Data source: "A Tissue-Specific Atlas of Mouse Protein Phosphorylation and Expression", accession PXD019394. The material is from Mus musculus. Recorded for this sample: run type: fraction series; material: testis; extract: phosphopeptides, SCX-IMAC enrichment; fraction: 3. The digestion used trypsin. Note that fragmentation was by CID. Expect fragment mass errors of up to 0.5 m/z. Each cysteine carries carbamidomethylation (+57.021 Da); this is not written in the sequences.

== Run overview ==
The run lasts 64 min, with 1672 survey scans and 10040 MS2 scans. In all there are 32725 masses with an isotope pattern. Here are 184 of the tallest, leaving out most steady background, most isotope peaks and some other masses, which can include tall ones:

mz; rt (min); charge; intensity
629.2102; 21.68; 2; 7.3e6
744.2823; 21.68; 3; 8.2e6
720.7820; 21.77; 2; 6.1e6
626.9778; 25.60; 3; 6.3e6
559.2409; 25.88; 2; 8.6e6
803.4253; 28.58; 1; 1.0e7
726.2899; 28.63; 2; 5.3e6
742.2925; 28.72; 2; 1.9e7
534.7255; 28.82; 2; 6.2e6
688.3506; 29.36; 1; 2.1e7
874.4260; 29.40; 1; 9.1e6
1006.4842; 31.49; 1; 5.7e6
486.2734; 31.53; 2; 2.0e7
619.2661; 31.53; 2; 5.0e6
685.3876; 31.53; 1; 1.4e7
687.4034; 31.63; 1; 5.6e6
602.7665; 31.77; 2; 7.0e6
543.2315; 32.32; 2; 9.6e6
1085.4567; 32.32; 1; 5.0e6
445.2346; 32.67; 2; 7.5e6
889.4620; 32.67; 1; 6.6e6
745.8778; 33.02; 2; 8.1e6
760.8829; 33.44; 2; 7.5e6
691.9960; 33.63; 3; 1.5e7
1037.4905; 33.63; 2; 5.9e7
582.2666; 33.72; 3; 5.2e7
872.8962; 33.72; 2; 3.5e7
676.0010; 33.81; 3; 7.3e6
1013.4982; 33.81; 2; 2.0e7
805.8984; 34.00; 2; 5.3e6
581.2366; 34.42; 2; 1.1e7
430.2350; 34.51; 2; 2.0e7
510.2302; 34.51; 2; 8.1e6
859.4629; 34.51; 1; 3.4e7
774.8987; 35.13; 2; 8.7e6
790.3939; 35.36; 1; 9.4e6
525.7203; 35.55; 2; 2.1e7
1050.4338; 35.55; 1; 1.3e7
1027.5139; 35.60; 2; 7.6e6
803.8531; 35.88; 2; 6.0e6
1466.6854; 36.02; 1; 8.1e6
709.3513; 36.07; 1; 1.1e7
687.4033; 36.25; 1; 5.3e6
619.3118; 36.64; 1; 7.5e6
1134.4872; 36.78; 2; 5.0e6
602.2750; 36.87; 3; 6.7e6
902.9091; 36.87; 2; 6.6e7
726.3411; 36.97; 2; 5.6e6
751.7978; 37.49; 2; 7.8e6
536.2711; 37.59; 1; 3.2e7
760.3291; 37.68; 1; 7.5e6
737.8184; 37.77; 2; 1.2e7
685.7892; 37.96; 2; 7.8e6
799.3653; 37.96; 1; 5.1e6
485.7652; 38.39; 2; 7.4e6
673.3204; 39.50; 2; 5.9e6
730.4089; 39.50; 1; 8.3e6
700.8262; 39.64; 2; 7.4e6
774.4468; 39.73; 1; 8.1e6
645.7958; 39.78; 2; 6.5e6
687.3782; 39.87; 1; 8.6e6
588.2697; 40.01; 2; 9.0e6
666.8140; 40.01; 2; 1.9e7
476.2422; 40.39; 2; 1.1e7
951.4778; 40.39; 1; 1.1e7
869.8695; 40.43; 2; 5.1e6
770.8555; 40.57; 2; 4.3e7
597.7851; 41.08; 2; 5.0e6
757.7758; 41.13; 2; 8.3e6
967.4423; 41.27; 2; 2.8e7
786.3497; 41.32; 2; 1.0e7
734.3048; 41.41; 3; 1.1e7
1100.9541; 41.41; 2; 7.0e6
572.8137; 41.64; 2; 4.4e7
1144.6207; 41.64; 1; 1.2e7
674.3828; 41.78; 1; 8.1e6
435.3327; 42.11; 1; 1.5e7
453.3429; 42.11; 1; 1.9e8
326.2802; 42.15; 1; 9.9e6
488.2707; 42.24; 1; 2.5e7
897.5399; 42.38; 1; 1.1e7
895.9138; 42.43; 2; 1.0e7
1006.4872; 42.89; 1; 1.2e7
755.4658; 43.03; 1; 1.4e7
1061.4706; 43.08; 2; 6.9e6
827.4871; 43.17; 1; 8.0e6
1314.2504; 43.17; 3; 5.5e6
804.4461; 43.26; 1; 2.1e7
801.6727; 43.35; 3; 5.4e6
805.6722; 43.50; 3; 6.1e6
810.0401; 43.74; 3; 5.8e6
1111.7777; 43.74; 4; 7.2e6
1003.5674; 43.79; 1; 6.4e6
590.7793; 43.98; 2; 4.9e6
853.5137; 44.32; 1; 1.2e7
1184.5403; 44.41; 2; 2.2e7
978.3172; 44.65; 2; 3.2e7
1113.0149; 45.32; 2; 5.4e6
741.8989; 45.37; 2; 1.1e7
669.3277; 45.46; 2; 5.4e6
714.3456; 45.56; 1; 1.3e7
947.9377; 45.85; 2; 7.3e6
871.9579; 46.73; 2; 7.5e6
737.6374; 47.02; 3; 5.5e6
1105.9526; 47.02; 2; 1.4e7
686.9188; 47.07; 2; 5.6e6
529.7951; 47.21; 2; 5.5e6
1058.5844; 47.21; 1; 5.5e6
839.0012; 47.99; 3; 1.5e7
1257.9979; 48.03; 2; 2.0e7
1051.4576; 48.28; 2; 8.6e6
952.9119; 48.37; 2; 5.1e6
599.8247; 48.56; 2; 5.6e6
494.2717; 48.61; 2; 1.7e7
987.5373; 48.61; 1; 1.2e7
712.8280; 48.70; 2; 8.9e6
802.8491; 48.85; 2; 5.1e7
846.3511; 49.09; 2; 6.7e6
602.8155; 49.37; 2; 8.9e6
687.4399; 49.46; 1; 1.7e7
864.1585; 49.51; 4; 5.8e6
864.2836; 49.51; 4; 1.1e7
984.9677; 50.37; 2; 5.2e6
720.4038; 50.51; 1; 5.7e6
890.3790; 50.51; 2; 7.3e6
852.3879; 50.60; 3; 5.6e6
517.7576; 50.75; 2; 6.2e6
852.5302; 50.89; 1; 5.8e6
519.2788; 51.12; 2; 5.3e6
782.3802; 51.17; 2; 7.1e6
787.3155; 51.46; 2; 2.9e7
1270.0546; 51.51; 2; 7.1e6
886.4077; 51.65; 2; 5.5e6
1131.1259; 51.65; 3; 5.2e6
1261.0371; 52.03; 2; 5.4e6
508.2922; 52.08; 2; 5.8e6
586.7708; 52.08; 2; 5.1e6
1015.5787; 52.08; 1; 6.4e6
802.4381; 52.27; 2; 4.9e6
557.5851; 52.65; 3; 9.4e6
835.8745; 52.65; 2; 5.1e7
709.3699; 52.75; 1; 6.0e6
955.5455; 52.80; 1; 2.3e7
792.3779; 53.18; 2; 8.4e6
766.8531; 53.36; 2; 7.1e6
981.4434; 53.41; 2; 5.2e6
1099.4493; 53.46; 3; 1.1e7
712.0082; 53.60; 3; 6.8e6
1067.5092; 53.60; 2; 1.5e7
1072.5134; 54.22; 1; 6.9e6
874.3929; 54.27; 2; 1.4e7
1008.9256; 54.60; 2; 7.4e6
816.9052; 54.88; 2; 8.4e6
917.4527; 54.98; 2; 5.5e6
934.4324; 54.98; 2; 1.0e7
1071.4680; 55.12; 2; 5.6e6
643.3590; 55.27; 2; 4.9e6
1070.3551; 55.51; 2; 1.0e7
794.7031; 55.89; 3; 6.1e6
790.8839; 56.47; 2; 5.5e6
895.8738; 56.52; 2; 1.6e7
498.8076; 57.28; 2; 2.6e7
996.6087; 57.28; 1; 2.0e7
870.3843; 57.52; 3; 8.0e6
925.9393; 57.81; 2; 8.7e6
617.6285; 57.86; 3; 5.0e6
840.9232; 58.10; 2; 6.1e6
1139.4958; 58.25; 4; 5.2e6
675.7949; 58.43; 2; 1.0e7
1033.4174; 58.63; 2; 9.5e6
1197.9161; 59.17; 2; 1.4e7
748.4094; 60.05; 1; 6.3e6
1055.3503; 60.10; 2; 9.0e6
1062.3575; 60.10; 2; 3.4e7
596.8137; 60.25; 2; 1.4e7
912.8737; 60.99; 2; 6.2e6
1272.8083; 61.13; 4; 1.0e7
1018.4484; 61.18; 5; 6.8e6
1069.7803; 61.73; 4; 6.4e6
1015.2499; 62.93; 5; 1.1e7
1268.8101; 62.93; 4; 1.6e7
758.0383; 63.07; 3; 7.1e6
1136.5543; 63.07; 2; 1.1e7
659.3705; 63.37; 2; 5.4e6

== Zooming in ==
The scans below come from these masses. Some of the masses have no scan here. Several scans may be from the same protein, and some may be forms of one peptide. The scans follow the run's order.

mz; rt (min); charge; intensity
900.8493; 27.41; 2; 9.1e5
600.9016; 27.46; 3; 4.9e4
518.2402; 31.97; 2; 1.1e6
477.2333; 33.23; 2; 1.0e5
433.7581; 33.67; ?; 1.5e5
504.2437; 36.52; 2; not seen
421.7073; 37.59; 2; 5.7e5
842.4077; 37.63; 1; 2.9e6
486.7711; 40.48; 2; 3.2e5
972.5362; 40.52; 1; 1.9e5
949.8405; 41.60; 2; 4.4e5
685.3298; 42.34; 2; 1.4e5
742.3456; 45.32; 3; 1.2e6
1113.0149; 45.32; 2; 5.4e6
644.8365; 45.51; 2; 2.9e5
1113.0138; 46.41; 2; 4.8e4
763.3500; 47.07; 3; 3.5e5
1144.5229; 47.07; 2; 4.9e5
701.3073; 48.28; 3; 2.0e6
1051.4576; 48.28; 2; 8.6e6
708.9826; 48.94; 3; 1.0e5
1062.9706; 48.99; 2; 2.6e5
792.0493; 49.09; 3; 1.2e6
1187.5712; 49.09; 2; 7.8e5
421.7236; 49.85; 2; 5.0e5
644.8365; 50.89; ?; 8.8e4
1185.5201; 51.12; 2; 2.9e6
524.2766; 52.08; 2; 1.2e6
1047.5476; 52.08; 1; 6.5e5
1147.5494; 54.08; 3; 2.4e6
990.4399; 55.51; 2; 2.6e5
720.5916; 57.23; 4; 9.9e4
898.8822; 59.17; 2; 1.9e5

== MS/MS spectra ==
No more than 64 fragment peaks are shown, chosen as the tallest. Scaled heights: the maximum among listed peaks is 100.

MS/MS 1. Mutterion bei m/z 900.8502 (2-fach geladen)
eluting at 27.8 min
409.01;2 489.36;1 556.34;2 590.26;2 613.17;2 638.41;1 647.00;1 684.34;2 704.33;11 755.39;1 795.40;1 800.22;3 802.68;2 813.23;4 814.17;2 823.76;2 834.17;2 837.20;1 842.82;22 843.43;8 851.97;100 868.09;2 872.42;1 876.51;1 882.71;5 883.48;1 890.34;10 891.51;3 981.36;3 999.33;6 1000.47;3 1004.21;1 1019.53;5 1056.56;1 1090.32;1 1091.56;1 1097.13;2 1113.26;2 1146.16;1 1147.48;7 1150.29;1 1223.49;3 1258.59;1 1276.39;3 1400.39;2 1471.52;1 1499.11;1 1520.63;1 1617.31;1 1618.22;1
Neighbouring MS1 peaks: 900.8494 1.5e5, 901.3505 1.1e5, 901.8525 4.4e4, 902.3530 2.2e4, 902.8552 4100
Rank 1: LS(+79.97)DEEGAEGEGGTGEAGR (near certain, 99%)
Identified fragments:
851.97: prec-H3PO4++
704.33: y8
890.34: y10
1147.48: y13
999.33: b10-H3PO4
1019.53: y11
813.23: b8-H3PO4
1276.39: y14
891.51: y10 iso1
1000.47: b10-H3PO4 iso1
814.17: b8-H3PO4 iso1
556.34: b5-H3PO4
684.34: b7-H3PO4
1400.39: b15-H3PO4
1097.13: b10
613.17: b6-H3PO4
1471.52: b16-H3PO4

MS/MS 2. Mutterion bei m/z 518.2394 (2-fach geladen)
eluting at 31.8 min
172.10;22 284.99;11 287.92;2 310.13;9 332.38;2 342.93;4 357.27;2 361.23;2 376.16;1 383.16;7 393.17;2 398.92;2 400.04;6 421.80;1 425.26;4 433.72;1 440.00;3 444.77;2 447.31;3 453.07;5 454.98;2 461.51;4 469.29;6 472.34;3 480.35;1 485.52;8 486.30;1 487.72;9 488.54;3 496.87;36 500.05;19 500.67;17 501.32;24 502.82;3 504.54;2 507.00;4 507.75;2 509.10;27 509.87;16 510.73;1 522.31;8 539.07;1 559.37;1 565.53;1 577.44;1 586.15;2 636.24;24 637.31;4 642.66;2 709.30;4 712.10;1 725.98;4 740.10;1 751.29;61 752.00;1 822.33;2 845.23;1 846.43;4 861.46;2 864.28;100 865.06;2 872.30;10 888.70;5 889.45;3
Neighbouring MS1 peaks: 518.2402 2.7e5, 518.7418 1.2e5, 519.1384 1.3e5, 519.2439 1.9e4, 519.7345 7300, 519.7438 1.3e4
Rank 1: (+43.01)-QIDNPDYK (likely, 80%) or other (long shot, 20%)
Identified fragments:
864.28: y7
751.29: y6
509.10: prec-H2O++
636.24: y5
172.10: b1
284.99: b2
872.30: b7-NH3
310.13: y2
522.31: y4
383.16: b3-NH3
400.04: b3
637.31: y5 iso1
709.30: b6-NH3
846.43: y7-H2O
425.26: y3

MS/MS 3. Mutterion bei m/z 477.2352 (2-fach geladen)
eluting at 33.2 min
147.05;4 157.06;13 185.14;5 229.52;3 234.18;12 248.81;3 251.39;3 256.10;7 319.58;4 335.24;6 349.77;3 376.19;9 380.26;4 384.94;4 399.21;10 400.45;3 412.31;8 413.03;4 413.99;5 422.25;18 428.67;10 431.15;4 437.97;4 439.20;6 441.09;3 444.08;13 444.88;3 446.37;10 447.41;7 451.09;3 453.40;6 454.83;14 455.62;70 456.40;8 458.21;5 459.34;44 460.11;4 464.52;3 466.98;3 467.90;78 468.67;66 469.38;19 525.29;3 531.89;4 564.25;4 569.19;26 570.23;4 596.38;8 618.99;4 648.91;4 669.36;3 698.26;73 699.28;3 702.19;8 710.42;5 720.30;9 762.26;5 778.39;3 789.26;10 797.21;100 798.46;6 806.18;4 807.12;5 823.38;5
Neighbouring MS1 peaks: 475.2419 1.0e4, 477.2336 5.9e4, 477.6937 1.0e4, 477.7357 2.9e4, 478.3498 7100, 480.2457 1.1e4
Rank 1: (+43.01)-IVEM(+15.99)STSK (very likely, 85%) or other (long shot, 15%)
Identified fragments:
797.21: y7
467.90: prec-H2O++
698.26: y6
569.19: y5
422.25: y4
157.06: b1
234.18: y2
399.21: y7++
789.26: b7-H2O
720.30: b6
702.19: b6-H2O
256.10: b2
335.24: y3
570.23: y5 iso1
147.05: y1
699.28: y6 iso1

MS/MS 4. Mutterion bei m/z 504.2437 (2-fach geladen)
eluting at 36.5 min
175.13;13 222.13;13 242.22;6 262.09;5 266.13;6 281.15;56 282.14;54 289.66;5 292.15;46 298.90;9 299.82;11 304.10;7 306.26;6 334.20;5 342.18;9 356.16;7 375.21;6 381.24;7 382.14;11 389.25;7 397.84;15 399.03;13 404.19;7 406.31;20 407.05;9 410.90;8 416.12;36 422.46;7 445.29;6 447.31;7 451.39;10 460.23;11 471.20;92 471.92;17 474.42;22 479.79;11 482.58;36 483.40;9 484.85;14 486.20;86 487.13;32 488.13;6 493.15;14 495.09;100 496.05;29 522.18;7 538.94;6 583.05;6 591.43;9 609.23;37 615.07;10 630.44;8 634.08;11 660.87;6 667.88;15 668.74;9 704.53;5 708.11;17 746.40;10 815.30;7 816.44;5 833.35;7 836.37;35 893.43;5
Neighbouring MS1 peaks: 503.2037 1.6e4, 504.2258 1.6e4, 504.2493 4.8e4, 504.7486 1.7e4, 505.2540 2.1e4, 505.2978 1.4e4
Rank 1: (+43.01)-QQVSAFER (likely, 75%) or other (long shot, 25%)
Identified fragments:
495.09: prec-H2O++
486.20: b4
609.23: y5
836.37: y7
487.13: b4 iso1
175.13: y1
382.14: b3-NH3
381.24: b3-H2O
833.35: b7
304.10: y2
815.30: b7-H2O
522.18: y4

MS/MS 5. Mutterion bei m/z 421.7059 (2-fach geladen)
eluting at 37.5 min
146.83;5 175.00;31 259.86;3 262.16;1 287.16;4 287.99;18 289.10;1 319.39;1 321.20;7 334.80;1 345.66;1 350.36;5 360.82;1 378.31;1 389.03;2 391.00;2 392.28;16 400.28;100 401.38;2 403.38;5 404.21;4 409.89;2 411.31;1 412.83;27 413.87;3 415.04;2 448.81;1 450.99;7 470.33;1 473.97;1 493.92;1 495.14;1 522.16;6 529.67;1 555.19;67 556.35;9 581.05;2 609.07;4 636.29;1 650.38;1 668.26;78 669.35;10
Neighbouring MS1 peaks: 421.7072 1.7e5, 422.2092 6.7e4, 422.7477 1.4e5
Rank 1: (+43.01)-MIYASSK (very likely, 90%)
Identified fragments:
668.26: y6
555.19: y5
175.00: b1
412.83: prec-H2O++
287.99: b2
392.28: y4
669.35: y6 iso1
556.35: y5 iso1
321.20: y3
450.99: b3
522.16: b4
609.07: b5
259.86: a2

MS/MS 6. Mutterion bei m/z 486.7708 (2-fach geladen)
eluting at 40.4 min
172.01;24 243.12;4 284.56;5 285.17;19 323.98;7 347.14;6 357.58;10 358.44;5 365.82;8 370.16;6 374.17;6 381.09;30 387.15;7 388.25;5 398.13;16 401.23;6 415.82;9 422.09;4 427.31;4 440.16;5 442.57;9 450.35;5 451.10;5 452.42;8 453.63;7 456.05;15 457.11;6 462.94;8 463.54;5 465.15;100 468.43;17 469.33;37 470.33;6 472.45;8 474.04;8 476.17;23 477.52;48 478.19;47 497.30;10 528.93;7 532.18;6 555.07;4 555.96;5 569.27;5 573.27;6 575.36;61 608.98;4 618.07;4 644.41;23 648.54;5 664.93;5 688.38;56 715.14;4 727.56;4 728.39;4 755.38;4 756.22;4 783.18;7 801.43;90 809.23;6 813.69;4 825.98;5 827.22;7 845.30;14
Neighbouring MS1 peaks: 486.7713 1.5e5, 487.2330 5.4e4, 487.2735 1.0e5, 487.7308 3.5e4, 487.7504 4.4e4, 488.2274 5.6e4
Rank 1: (+43.01)-QIIVEEAK (very likely, 90%)
Identified fragments:
801.43: y7
575.36: y5
688.38: y6
477.52: prec-H2O++
381.09: b3-NH3
172.01: b1
476.17: y4
285.17: b2
398.13: b3
497.30: b4
347.14: y3
401.23: y7++
370.16: a3
755.38: b6

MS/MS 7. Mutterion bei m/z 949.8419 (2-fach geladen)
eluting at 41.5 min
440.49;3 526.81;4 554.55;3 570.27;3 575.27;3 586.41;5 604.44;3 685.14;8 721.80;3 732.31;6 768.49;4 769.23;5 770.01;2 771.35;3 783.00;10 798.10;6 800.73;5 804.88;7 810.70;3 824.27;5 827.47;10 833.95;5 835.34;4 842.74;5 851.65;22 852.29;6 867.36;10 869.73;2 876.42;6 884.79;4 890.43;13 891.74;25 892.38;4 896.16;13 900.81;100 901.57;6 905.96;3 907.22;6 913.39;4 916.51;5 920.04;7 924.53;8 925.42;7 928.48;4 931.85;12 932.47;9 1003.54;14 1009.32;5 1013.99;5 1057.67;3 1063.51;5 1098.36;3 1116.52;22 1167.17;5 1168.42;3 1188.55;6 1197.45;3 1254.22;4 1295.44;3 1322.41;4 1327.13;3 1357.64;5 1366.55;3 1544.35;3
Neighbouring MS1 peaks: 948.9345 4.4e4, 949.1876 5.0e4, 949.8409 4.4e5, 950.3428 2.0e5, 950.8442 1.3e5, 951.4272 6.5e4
Rank 1: SDHTYQSALLS(+79.97)GS(+79.97)DEE (very likely, 90%)
Identified fragments:
900.81: prec-H3PO4++
1116.52: b10
1003.54: b9
896.16: y7
890.43: b8
827.47: b15-H3PO4++
867.36: b15-H2O++
783.00: y6
685.14: y6-H3PO4
732.31: b6
798.10: y7-H3PO4
1009.32: y8
1322.41: b12-H2O
1197.45: y11-H3PO4
1295.44: y11
604.44: b5

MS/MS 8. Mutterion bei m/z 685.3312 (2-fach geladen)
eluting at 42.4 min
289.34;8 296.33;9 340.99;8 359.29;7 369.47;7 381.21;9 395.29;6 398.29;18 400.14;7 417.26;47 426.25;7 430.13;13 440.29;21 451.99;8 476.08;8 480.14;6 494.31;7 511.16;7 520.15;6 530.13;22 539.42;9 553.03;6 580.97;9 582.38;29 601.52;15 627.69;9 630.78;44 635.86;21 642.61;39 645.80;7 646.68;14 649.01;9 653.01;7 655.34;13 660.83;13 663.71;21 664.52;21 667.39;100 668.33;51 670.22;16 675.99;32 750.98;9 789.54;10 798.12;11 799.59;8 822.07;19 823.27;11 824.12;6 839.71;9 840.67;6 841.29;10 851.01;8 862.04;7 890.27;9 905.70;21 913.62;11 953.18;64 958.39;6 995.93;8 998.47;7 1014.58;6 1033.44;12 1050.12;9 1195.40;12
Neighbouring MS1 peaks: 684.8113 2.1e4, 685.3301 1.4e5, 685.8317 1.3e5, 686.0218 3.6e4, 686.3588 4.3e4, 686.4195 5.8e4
Rank 1: (+43.01)-YICTTSAIQNR (very likely, 90%)
Identified fragments:
953.18: b8
417.26: y3
675.99: prec-H2O++
582.38: y10++
530.13: y4
670.22: y6-H2O
1033.44: y9-NH3
1195.40: b10
789.54: y7
890.27: y8
580.97: b4
451.99: a3
400.14: y3-NH3
480.14: b3
553.03: a4
395.29: y7++

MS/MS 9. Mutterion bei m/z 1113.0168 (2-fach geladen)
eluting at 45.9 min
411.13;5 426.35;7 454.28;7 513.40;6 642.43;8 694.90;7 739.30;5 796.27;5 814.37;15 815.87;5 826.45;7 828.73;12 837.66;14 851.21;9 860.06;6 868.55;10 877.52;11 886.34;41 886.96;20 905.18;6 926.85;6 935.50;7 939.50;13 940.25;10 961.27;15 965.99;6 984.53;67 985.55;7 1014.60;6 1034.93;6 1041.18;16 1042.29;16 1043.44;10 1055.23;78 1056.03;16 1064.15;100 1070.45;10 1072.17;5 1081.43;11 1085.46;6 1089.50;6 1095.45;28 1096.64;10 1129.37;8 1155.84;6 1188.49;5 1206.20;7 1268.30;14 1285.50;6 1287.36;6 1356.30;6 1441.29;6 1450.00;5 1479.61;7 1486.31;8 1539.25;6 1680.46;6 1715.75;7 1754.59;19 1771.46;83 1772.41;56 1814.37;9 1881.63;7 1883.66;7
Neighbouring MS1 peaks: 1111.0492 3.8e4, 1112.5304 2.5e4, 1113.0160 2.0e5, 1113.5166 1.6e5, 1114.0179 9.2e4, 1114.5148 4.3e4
Rank 1: SGLPVPSTSISSATAEDDVS(+79.97)PK (near certain, 98%)
Identified fragments:
1064.15: prec-H3PO4++
1771.46: y17
984.53: y19++
1772.41: y17 iso1
886.34: y17++
1095.45: b12-H2O
1754.59: y17-NH3
1041.18: y9
1268.30: y12-H2O
837.66: y16++ or y17-H3PO4++
939.50: b10
828.73: y16-H2O++
877.52: y17-H2O++
940.25: y8
1096.64: b12-H2O iso1
851.21: y7-H2O
1486.31: y14
694.90: y14-H3PO4++
826.45: b9
1715.75: b18
935.50: y19-H3PO4++
454.28: b5
1883.66: b20-H3PO4
1285.50: b14
1085.46: a12
926.85: y18-H2O++
1188.49: y12-H3PO4
411.13: y3
739.30: b8

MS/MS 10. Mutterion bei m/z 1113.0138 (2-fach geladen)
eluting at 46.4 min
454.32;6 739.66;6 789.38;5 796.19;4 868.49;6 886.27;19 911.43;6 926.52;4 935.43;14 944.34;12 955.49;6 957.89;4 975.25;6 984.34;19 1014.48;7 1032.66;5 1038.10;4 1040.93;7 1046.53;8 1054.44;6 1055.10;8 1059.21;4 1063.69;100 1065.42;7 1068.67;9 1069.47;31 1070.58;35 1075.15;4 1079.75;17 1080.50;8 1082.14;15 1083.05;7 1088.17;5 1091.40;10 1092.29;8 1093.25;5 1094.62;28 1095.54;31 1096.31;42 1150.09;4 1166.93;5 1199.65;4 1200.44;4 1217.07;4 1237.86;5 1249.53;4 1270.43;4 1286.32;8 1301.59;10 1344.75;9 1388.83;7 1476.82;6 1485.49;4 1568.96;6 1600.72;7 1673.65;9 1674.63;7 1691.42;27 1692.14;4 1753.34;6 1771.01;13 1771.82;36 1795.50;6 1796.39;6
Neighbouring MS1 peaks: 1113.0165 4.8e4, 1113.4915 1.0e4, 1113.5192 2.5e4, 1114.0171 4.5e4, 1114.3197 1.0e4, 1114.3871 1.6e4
The same precursor as scan 9. The peaks in common include that scan's b5, y17, y17++ and y19++.
Rank 1: SGLPVPSTSISSATAEDDVS(+79.97)PK (toss-up, 60%) or SGLPVPSTSISS(+79.97)ATAEDDVSPK (long shot, 15%) or SGLPVPSTSIS(+79.97)SATAEDDVSPK (long shot, 10%) or SGLPVPSTSISSAT(+79.97)AEDDVSPK (long shot, 10%)
Identified fragments (first sequence):
1063.69: prec-H3PO4++
1771.82: y17
1095.54: b12-H2O
1069.47: y21++
1094.62: y10-H2O
886.27: y17++
984.34: y19++
935.43: y19-H3PO4++
1301.59: y13-H3PO4
1673.65: y17-H3PO4
1286.32: y12
1388.83: y14-H3PO4
1600.72: b17
1040.93: y20++
1014.48: y10-H3PO4
911.43: a10
454.32: b5
1199.65: y11

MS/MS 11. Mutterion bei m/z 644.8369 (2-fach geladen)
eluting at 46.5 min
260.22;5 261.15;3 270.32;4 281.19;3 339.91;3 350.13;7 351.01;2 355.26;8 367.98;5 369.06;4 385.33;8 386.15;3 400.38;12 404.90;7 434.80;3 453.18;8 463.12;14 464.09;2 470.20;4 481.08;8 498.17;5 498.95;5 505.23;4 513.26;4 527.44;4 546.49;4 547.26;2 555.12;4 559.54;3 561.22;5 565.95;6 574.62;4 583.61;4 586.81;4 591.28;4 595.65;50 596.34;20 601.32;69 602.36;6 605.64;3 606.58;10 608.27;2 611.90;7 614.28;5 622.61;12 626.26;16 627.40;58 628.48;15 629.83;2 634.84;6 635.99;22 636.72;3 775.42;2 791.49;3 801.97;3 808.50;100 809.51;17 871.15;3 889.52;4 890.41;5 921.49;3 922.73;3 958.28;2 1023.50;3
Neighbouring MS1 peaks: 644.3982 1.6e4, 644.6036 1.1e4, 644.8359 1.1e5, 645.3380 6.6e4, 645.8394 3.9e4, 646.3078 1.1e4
Rank 1: S(+79.97)LSLPPTLPQR (very likely, 85%) or SLS(+79.97)LPPTLPQR (long shot, 5%)
Identified fragments (first sequence):
808.50: y7
595.65: prec-H3PO4++
635.99: prec-H2O++
809.51: y7 iso1
463.12: b4-H2O
400.38: y3
481.08: b4
453.18: a4
350.13: b3-H2O
614.28: y5
270.32: b3-H3PO4
513.26: y4
889.52: b8
921.49: y8
281.19: b2
464.09: b4-H2O iso1

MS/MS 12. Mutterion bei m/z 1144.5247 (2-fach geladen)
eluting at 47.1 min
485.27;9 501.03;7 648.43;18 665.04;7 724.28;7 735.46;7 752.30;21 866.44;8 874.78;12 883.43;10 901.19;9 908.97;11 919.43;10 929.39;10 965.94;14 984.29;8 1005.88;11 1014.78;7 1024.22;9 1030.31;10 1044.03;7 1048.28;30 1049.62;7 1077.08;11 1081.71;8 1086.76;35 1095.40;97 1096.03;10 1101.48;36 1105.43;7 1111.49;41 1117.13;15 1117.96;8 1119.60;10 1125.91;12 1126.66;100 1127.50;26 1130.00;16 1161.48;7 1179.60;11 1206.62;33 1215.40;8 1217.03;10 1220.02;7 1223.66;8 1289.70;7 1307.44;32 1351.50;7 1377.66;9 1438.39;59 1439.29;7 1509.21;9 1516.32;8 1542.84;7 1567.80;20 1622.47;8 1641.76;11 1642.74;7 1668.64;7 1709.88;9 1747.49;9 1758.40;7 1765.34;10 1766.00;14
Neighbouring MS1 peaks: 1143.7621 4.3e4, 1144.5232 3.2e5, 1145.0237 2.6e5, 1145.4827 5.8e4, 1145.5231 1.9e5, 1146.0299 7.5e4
Rank 1: LQNS(+79.97)PTEMTSAEGTISEATIK (near certain, 98%)
Identified fragments:
1095.40: prec-H3PO4++
1438.39: y14
1206.62: y12
1307.44: y13
752.30: b7-H3PO4
1567.80: y15
648.43: y6
1766.00: y17
883.43: b8-H3PO4
919.43: y9
1119.60: y11
1024.22: y19++
984.29: b9-H3PO4
1668.64: y16
1542.84: b15-H3PO4
1289.70: y13-H2O
1439.29: y14 iso1
1351.50: b12-H2O

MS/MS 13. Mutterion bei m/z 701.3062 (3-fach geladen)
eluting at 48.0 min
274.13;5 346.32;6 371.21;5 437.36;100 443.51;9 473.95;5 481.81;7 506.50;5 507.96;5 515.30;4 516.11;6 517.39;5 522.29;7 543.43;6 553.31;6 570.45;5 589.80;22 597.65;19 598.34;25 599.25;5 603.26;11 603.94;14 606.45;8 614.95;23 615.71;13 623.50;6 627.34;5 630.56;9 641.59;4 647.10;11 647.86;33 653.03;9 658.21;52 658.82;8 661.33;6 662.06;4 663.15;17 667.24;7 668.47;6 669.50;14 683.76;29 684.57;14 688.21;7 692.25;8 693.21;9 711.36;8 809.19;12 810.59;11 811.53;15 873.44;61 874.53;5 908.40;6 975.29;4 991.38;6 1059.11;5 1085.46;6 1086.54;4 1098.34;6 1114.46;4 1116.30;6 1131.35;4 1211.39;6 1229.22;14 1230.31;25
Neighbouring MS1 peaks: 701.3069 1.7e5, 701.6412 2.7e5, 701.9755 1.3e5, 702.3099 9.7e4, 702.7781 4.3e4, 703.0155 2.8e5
Rank 1: AS(+79.97)NETLISYGIPDNDEQR (toss-up, 60%) or ASNET(+79.97)LISYGIPDNDEQR (long shot, 30%) or ASNETLIS(+79.97)YGIPDNDEQR (long shot, 5%)
Identified fragments (first sequence):
437.36: y7++
873.44: y7
598.34: b6-H3PO4
614.95: b12-H3PO4++ or b11++
1229.22: b11
603.94: y10++
809.19: b7
810.59: y14++
647.10: y11++
606.45: b11-H2O++
711.36: b7-H3PO4
522.29: y9++
1098.34: b10-H2O
1211.39: b11-H2O
661.33: y5
1116.30: b10
874.53: y7 iso1
274.13: y4++
599.25: b6-H3PO4 iso1
1131.35: b11-H3PO4

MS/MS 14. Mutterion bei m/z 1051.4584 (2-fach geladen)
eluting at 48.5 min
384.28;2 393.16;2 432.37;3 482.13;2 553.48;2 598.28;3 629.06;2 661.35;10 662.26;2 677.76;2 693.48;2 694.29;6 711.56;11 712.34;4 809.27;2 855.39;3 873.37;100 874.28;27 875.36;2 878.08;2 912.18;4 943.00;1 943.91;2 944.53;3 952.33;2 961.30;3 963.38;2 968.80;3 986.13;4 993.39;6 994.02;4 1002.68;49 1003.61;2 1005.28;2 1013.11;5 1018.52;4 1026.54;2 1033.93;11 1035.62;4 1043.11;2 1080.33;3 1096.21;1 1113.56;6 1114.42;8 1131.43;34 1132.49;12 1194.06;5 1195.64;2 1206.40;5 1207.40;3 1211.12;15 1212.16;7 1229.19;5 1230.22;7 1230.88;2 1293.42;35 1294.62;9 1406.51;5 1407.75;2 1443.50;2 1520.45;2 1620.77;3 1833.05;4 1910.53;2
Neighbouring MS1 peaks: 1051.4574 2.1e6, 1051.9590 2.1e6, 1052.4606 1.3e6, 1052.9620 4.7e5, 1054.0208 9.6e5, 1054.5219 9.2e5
Rank 1: AS(+79.97)NETLISYGIPDNDEQR (near certain, 98%)
Identified fragments:
873.37: y7
1002.68: prec-H3PO4++
1293.42: y11
1131.43: b11-H3PO4
874.28: y7 iso1
1132.49: b11-H3PO4 iso1
661.35: y5
1206.40: y10
1406.51: y12
1018.52: b10-H3PO4
598.28: b6-H3PO4
855.39: y7-H2O
1207.40: y10 iso1
961.30: b9-H3PO4
1620.77: y14
809.27: b7
662.26: y5 iso1

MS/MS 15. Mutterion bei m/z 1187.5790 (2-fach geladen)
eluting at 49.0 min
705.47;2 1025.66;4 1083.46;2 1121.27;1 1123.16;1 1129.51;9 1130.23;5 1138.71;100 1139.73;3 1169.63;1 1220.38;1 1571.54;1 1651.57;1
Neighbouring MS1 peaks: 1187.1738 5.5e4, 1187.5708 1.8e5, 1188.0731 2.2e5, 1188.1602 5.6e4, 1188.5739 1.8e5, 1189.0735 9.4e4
Rank 1: (+42.01)-S(+79.97)DGAAEKQSGTPGFLTPPAPVPK (long shot, 30%) or (+42.01)-SDGAAEKQSGT(+79.97)PGFLTPPAPVPK (long shot, 10%) or (+42.01)-SDGAAEKQSGTPGFLT(+79.97)PPAPVPK (long shot, 10%) or (+42.01)-SDGAAEKQS(+79.97)GTPGFLTPPAPVPK (long shot, 5%) or other (toss-up, 45%)
Identified fragments (first sequence):
1138.71: prec-H3PO4++
1025.66: y21++
705.47: y7
1083.46: y22++
1571.54: b16-H3PO4
1651.57: b16-H2O

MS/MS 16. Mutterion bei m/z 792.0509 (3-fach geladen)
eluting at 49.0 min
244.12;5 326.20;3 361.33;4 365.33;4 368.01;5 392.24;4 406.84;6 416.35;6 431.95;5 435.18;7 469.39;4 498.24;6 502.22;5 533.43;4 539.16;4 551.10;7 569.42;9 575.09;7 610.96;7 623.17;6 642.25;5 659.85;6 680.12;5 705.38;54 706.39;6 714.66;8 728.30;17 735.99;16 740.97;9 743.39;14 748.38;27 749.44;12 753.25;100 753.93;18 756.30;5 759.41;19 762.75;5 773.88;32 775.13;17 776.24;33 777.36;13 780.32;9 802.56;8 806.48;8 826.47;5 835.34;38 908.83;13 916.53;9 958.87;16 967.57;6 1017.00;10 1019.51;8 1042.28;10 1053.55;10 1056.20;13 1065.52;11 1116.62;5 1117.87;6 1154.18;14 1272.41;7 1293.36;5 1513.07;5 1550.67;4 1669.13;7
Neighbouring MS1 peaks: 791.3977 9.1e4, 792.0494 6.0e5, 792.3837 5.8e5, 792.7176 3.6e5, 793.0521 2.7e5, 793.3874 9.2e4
Rank 1: (+42.01)-SDGAAEKQSGT(+79.97)PGFLTPPAPVPK (long shot, 35%) or (+42.01)-SDGAAEKQS(+79.97)GTPGFLTPPAPVPK (long shot, 30%) or (+42.01)-S(+79.97)DGAAEKQSGTPGFLTPPAPVPK (long shot, 25%)
Identified fragments (first sequence):
705.38: y7
835.34: b16++
776.24: b15-H2O++ or b15-NH3++
773.88: y15++
759.41: prec-H3PO4+++
728.30: b14++
735.99: b15-H3PO4++
958.87: b19-H2O++
1154.18: b11
1065.52: y21++ or b22-H3PO4++
916.53: b9
806.48: y8
610.96: y12++
967.57: b20-H3PO4++
706.39: y7 iso1
244.12: y2
826.47: b16-H2O++
1550.67: b15-H2O
326.20: y3-NH3

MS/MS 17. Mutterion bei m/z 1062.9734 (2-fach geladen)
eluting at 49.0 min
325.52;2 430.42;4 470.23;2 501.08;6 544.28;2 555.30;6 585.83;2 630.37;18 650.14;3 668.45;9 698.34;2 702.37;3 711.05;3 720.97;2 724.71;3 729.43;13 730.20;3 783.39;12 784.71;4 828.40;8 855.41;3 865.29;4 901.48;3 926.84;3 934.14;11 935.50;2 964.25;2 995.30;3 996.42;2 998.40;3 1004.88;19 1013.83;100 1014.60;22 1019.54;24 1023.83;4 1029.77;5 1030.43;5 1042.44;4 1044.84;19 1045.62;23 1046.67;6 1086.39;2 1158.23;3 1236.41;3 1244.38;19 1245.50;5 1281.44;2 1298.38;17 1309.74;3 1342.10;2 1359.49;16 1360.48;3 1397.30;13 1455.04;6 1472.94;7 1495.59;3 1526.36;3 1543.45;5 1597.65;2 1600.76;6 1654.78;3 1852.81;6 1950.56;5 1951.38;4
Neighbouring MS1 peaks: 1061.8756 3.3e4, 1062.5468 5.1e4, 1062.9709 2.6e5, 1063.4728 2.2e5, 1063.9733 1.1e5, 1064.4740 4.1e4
Rank 1: LS(+79.97)DEGALDGEDDVVEAGVVR (near certain, 99%)
Identified fragments:
1013.83: prec-H3PO4++
1244.38: y12
630.37: y6
1298.38: b13-H3PO4
1359.49: y13
1397.30: b14-H3PO4
729.43: y7
783.39: b8-H3PO4
668.45: b7-H3PO4
828.40: y8
1852.81: b19-H3PO4
555.30: b6-H3PO4
1600.76: y16
501.08: y5
1950.56: b19
1245.50: y12 iso1
865.29: y17++
1951.38: b19 iso1
1495.59: b14
1654.78: b17-H3PO4
1526.36: b15-H3PO4
1360.48: y13 iso1
1597.65: b16-H3PO4

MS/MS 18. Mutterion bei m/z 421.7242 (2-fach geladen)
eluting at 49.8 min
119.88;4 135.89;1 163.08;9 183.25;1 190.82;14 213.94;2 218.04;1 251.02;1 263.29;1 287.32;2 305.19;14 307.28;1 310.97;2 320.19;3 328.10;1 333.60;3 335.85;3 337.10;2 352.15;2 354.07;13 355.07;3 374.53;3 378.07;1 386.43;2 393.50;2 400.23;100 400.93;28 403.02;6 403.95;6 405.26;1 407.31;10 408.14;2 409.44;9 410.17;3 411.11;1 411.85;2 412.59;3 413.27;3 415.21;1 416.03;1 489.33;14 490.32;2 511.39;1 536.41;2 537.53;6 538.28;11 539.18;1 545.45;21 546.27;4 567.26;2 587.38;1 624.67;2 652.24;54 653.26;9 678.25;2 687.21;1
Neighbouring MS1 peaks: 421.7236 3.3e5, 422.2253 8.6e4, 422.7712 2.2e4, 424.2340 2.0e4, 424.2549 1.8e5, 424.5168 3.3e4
Rank 1: (+43.01)-FYALSAK (likely, 80%) or other (long shot, 20%)
Identified fragments:
400.23: y4-H2O
652.24: y6
305.19: y3
489.33: y5
354.07: b2
538.28: b4
653.26: y6 iso1
163.08: a1
355.07: b2 iso1
490.32: y5 iso1
539.18: b4 iso1

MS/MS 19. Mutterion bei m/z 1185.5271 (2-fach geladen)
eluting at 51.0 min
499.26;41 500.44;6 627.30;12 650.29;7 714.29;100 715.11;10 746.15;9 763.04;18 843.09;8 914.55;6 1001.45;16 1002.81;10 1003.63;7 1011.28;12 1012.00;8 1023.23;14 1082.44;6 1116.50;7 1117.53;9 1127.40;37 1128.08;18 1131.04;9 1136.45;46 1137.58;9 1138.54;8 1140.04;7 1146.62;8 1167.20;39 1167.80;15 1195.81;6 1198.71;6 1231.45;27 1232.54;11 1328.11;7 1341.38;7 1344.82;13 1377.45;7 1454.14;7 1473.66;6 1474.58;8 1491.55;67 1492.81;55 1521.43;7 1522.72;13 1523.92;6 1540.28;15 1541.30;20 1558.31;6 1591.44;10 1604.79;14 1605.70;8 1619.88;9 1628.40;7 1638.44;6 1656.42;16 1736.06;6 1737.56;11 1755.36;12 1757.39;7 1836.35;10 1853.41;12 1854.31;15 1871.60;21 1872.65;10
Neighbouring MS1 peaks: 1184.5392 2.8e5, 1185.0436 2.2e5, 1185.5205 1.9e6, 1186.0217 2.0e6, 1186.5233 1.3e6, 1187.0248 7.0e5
Rank 1: YSS(+79.97)CSTIFLDDSTVSQPNLR (toss-up, 45%) or YSSCS(+79.97)TIFLDDSTVSQPNLR (long shot, 30%) or YS(+79.97)SCSTIFLDDSTVSQPNLR (long shot, 20%)
Identified fragments (first sequence):
714.29: y6
1491.55: y13
1136.45: prec-H3PO4++
499.26: y4
1231.45: y11
1871.60: b16
1656.42: b14
1001.45: y9
1604.79: y14
1344.82: y12
627.30: y5
1232.54: y11 iso1
1872.65: b16 iso1
715.11: y6 iso1
746.15: y13++
1605.70: y14 iso1
1474.58: y13-NH3
1116.50: y10
1341.38: a11
1638.44: b14-H2O
914.55: y8
500.44: y4 iso1
1473.66: y13-H2O

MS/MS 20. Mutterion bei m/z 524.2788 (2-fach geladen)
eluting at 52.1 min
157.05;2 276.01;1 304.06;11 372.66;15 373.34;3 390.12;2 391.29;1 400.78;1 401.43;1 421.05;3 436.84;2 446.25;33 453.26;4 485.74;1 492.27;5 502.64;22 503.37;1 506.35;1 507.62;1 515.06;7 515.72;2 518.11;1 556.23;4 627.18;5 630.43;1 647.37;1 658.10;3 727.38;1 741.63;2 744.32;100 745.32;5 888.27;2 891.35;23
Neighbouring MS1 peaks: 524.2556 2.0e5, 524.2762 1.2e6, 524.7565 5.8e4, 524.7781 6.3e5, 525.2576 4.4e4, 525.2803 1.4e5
Rank 1: (+43.01)-LFPSGLDQK (very likely, 85%) or other (long shot, 15%)
Identified fragments:
744.32: y7
446.25: y8++
891.35: y8
372.66: y7++
304.06: b2
515.06: prec-H2O++
390.12: y3

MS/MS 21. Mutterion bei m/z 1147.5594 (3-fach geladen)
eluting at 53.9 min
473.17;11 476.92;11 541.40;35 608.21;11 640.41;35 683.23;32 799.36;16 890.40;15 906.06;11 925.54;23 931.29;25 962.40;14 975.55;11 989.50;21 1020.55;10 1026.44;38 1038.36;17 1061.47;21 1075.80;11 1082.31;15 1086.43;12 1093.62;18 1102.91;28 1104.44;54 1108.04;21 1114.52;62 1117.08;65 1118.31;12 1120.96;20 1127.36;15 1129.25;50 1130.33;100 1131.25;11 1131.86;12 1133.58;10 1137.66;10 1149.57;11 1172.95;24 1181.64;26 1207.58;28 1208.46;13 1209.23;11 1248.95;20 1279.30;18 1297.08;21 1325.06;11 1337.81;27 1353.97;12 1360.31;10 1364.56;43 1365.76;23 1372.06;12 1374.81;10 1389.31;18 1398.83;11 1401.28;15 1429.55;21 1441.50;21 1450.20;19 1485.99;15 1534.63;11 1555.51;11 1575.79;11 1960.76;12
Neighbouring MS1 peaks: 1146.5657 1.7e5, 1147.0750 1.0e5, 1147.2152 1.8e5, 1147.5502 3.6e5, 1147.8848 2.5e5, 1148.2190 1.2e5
Rank 1: EVS(+79.97)VSS(+79.97)VTEEPKLDSSQLPLQTGLDVPATPR selected as M+1 (long shot, 30%) or EVS(+79.97)VS(+79.97)SVTEEPKLDSSQLPLQTGLDVPATPR selected as M+1 (long shot, 25%) or EVSVS(+79.97)S(+79.97)VTEEPKLDSSQLPLQTGLDVPATPR selected as M+1 (long shot, 20%) or EVS(+79.97)VSSVT(+79.97)EEPKLDSSQLPLQTGLDVPATPR selected as M+1 (long shot, 5%) or other (long shot, 20%)
Identified fragments (first sequence):
1117.08: y21++
1114.52: prec-H3PO4+++
1104.44: y30+++
1364.56: y13
1026.44: y10
640.41: y6
541.40: y5
683.23: y13++
1207.58: b10 or b21++
1181.64: y22++
931.29: b8-H2O
925.54: y9
1365.76: y13 iso1
989.50: b18-H3PO4++
1297.08: y24++
1429.55: y26++
1450.20: b26++ or b27-H3PO4++
1038.36: b18++ or b19-H3PO4++
890.40: y17++
1534.63: b28++
1575.79: b29-H2O++
1137.66: y11-NH3

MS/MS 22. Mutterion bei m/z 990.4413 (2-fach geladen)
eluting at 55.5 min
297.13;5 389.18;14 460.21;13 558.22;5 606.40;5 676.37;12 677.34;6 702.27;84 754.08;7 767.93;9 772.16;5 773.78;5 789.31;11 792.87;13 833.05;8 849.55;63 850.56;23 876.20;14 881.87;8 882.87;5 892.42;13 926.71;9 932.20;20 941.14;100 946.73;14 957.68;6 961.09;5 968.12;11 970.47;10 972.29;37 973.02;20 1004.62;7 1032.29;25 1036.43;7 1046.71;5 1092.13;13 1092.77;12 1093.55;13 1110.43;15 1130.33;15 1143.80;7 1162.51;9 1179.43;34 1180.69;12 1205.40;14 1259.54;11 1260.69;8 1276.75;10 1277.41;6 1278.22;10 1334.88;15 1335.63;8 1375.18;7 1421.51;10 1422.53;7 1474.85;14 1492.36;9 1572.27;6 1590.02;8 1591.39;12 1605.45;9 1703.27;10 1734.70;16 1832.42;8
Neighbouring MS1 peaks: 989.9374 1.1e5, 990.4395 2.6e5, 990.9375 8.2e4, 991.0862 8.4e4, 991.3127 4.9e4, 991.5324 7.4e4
Rank 1: S(+79.97)INYSELDQFPSELEK selected as M+1 (near certain, 98%)
Identified fragments:
941.14: prec-H3PO4++
702.27: y6
849.55: y7
1179.43: b10-H3PO4
1032.29: b9-H3PO4
850.56: y7 iso1
1734.70: b15-H3PO4
1130.33: b9
389.18: y3
1205.40: y10
792.87: y13++
460.21: b4-H3PO4
676.37: b6-H3PO4
789.31: b7-H3PO4
1259.54: b10-H2O
1421.51: y12
1260.69: b10-H2O iso1
1422.53: y12 iso1
1277.41: b10
677.34: b6-H3PO4 iso1
297.13: b3-H3PO4
558.22: b4

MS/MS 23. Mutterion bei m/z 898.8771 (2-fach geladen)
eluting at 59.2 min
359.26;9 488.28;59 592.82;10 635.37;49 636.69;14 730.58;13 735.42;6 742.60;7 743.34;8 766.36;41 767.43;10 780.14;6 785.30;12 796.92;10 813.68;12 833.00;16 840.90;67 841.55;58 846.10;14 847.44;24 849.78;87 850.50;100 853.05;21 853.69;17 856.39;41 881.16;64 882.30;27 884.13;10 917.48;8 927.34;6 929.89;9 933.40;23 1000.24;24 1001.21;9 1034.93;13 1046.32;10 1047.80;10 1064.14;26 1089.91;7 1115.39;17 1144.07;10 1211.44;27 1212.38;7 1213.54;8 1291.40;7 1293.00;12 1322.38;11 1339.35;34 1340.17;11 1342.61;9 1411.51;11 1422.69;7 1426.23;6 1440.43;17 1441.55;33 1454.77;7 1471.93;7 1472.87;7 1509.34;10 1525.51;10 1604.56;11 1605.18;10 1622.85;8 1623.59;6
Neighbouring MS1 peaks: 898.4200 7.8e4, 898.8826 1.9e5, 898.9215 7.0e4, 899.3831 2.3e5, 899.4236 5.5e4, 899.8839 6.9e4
Rank 1: unassigned

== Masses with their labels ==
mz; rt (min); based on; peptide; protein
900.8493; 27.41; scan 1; LS(+79.97)DEEGAEGEGGTGEAGR; Pnma6e
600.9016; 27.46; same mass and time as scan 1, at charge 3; LS(+79.97)DEEGAEGEGGTGEAGR; Pnma6e
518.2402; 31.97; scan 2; (+43.01)-QIDNPDYK (uncertain); Calr, if the peptide is right
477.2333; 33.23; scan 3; (+43.01)-IVEM(+15.99)STSK; Ptms (or a close relative)
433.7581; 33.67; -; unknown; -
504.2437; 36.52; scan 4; (+43.01)-QQVSAFER (uncertain); Kiaa1210, if the peptide is right
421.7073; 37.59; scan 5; (+43.01)-MIYASSK; Cfl2 (or a close relative)
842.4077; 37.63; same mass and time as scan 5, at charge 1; (+43.01)-MIYASSK; Cfl2 (or a close relative)
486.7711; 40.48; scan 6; (+43.01)-QIIVEEAK; Cfl2
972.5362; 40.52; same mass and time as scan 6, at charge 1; (+43.01)-QIIVEEAK; Cfl2
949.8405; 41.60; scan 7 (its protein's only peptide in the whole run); SDHTYQSALLS(+79.97)GS(+79.97)DEE; Tmem45b (rests on one peptide)
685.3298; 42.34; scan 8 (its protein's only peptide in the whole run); (+43.01)-YICTTSAIQNR; Acly (rests on one peptide)
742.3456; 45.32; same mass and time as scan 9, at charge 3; SGLPVPSTSISSATAEDDVS(+79.97)PK; Kiaa1210
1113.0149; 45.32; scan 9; SGLPVPSTSISSATAEDDVS(+79.97)PK; Kiaa1210
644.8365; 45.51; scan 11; S(+79.97)LSLPPTLPQR (site uncertain); Kiaa1210
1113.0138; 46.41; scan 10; SGLPVPSTSISSATAEDDVS(+79.97)PK (site uncertain); Kiaa1210
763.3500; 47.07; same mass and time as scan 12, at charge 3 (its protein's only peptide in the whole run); LQNS(+79.97)PTEMTSAEGTISEATIK; Ticrr (rests on one peptide)
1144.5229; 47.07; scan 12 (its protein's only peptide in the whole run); LQNS(+79.97)PTEMTSAEGTISEATIK; Ticrr (rests on one peptide)
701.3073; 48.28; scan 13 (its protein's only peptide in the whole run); AS(+79.97)NETLISYGIPDNDEQR (site uncertain); Spata33 (rests on one peptide)
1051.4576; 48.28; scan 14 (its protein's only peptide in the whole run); AS(+79.97)NETLISYGIPDNDEQR; Spata33 (rests on one peptide)
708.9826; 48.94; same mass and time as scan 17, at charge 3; LS(+79.97)DEGALDGEDDVVEAGVVR; Pnma6e
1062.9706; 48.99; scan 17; LS(+79.97)DEGALDGEDDVVEAGVVR; Pnma6e
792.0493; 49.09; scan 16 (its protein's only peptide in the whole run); (+42.01)-SDGAAEKQSGT(+79.97)PGFLTPPAPVPK (site uncertain); Wnk1 (rests on one peptide)
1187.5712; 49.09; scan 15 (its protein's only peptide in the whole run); (+42.01)-S(+79.97)DGAAEKQSGTPGFLTPPAPVPK (only a guess); Wnk1, if the peptide is right (rests on one peptide)
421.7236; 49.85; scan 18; (+43.01)-FYALSAK (uncertain); Calr, if the peptide is right
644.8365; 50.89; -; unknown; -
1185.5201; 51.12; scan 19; YSS(+79.97)CSTIFLDDSTVSQPNLR (site uncertain); Ccnyl1
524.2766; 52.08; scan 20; (+43.01)-LFPSGLDQK; Calr
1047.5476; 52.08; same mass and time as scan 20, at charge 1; (+43.01)-LFPSGLDQK; Calr
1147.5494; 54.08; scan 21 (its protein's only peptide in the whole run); EVS(+79.97)VSS(+79.97)VTEEPKLDSSQLPLQTGLDVPATPR selected as M+1 (only a guess); Ahctf1, if the peptide is right (rests on one peptide)
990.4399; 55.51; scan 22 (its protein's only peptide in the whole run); S(+79.97)INYSELDQFPSELEK selected as M+1; Hells (rests on one peptide)
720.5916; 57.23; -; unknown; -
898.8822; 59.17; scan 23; unknown; -

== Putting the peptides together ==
- Scans 1 and 17: 2 peptides of PNMA family member 6E (Pnma6e, A0A140LIU8). These scans cover residues 202-219 and 261-280 of its 765 residues.
- Scans 5 and 6: 2 peptides of Cofilin-2 (Cfl2, P45591). These scans cover residues 46-53 and 115-121 of its 166 residues. 1 of the peptides could also come from a close relative.
- Scans 9, 10 and 11: 2 peptides of Acrosomal protein KIAA1210 (Kiaa1210, E9Q0C6). These scans cover residues 474-495 and 1603-1613 of its 1637 residues. Scan 4 may belong here too.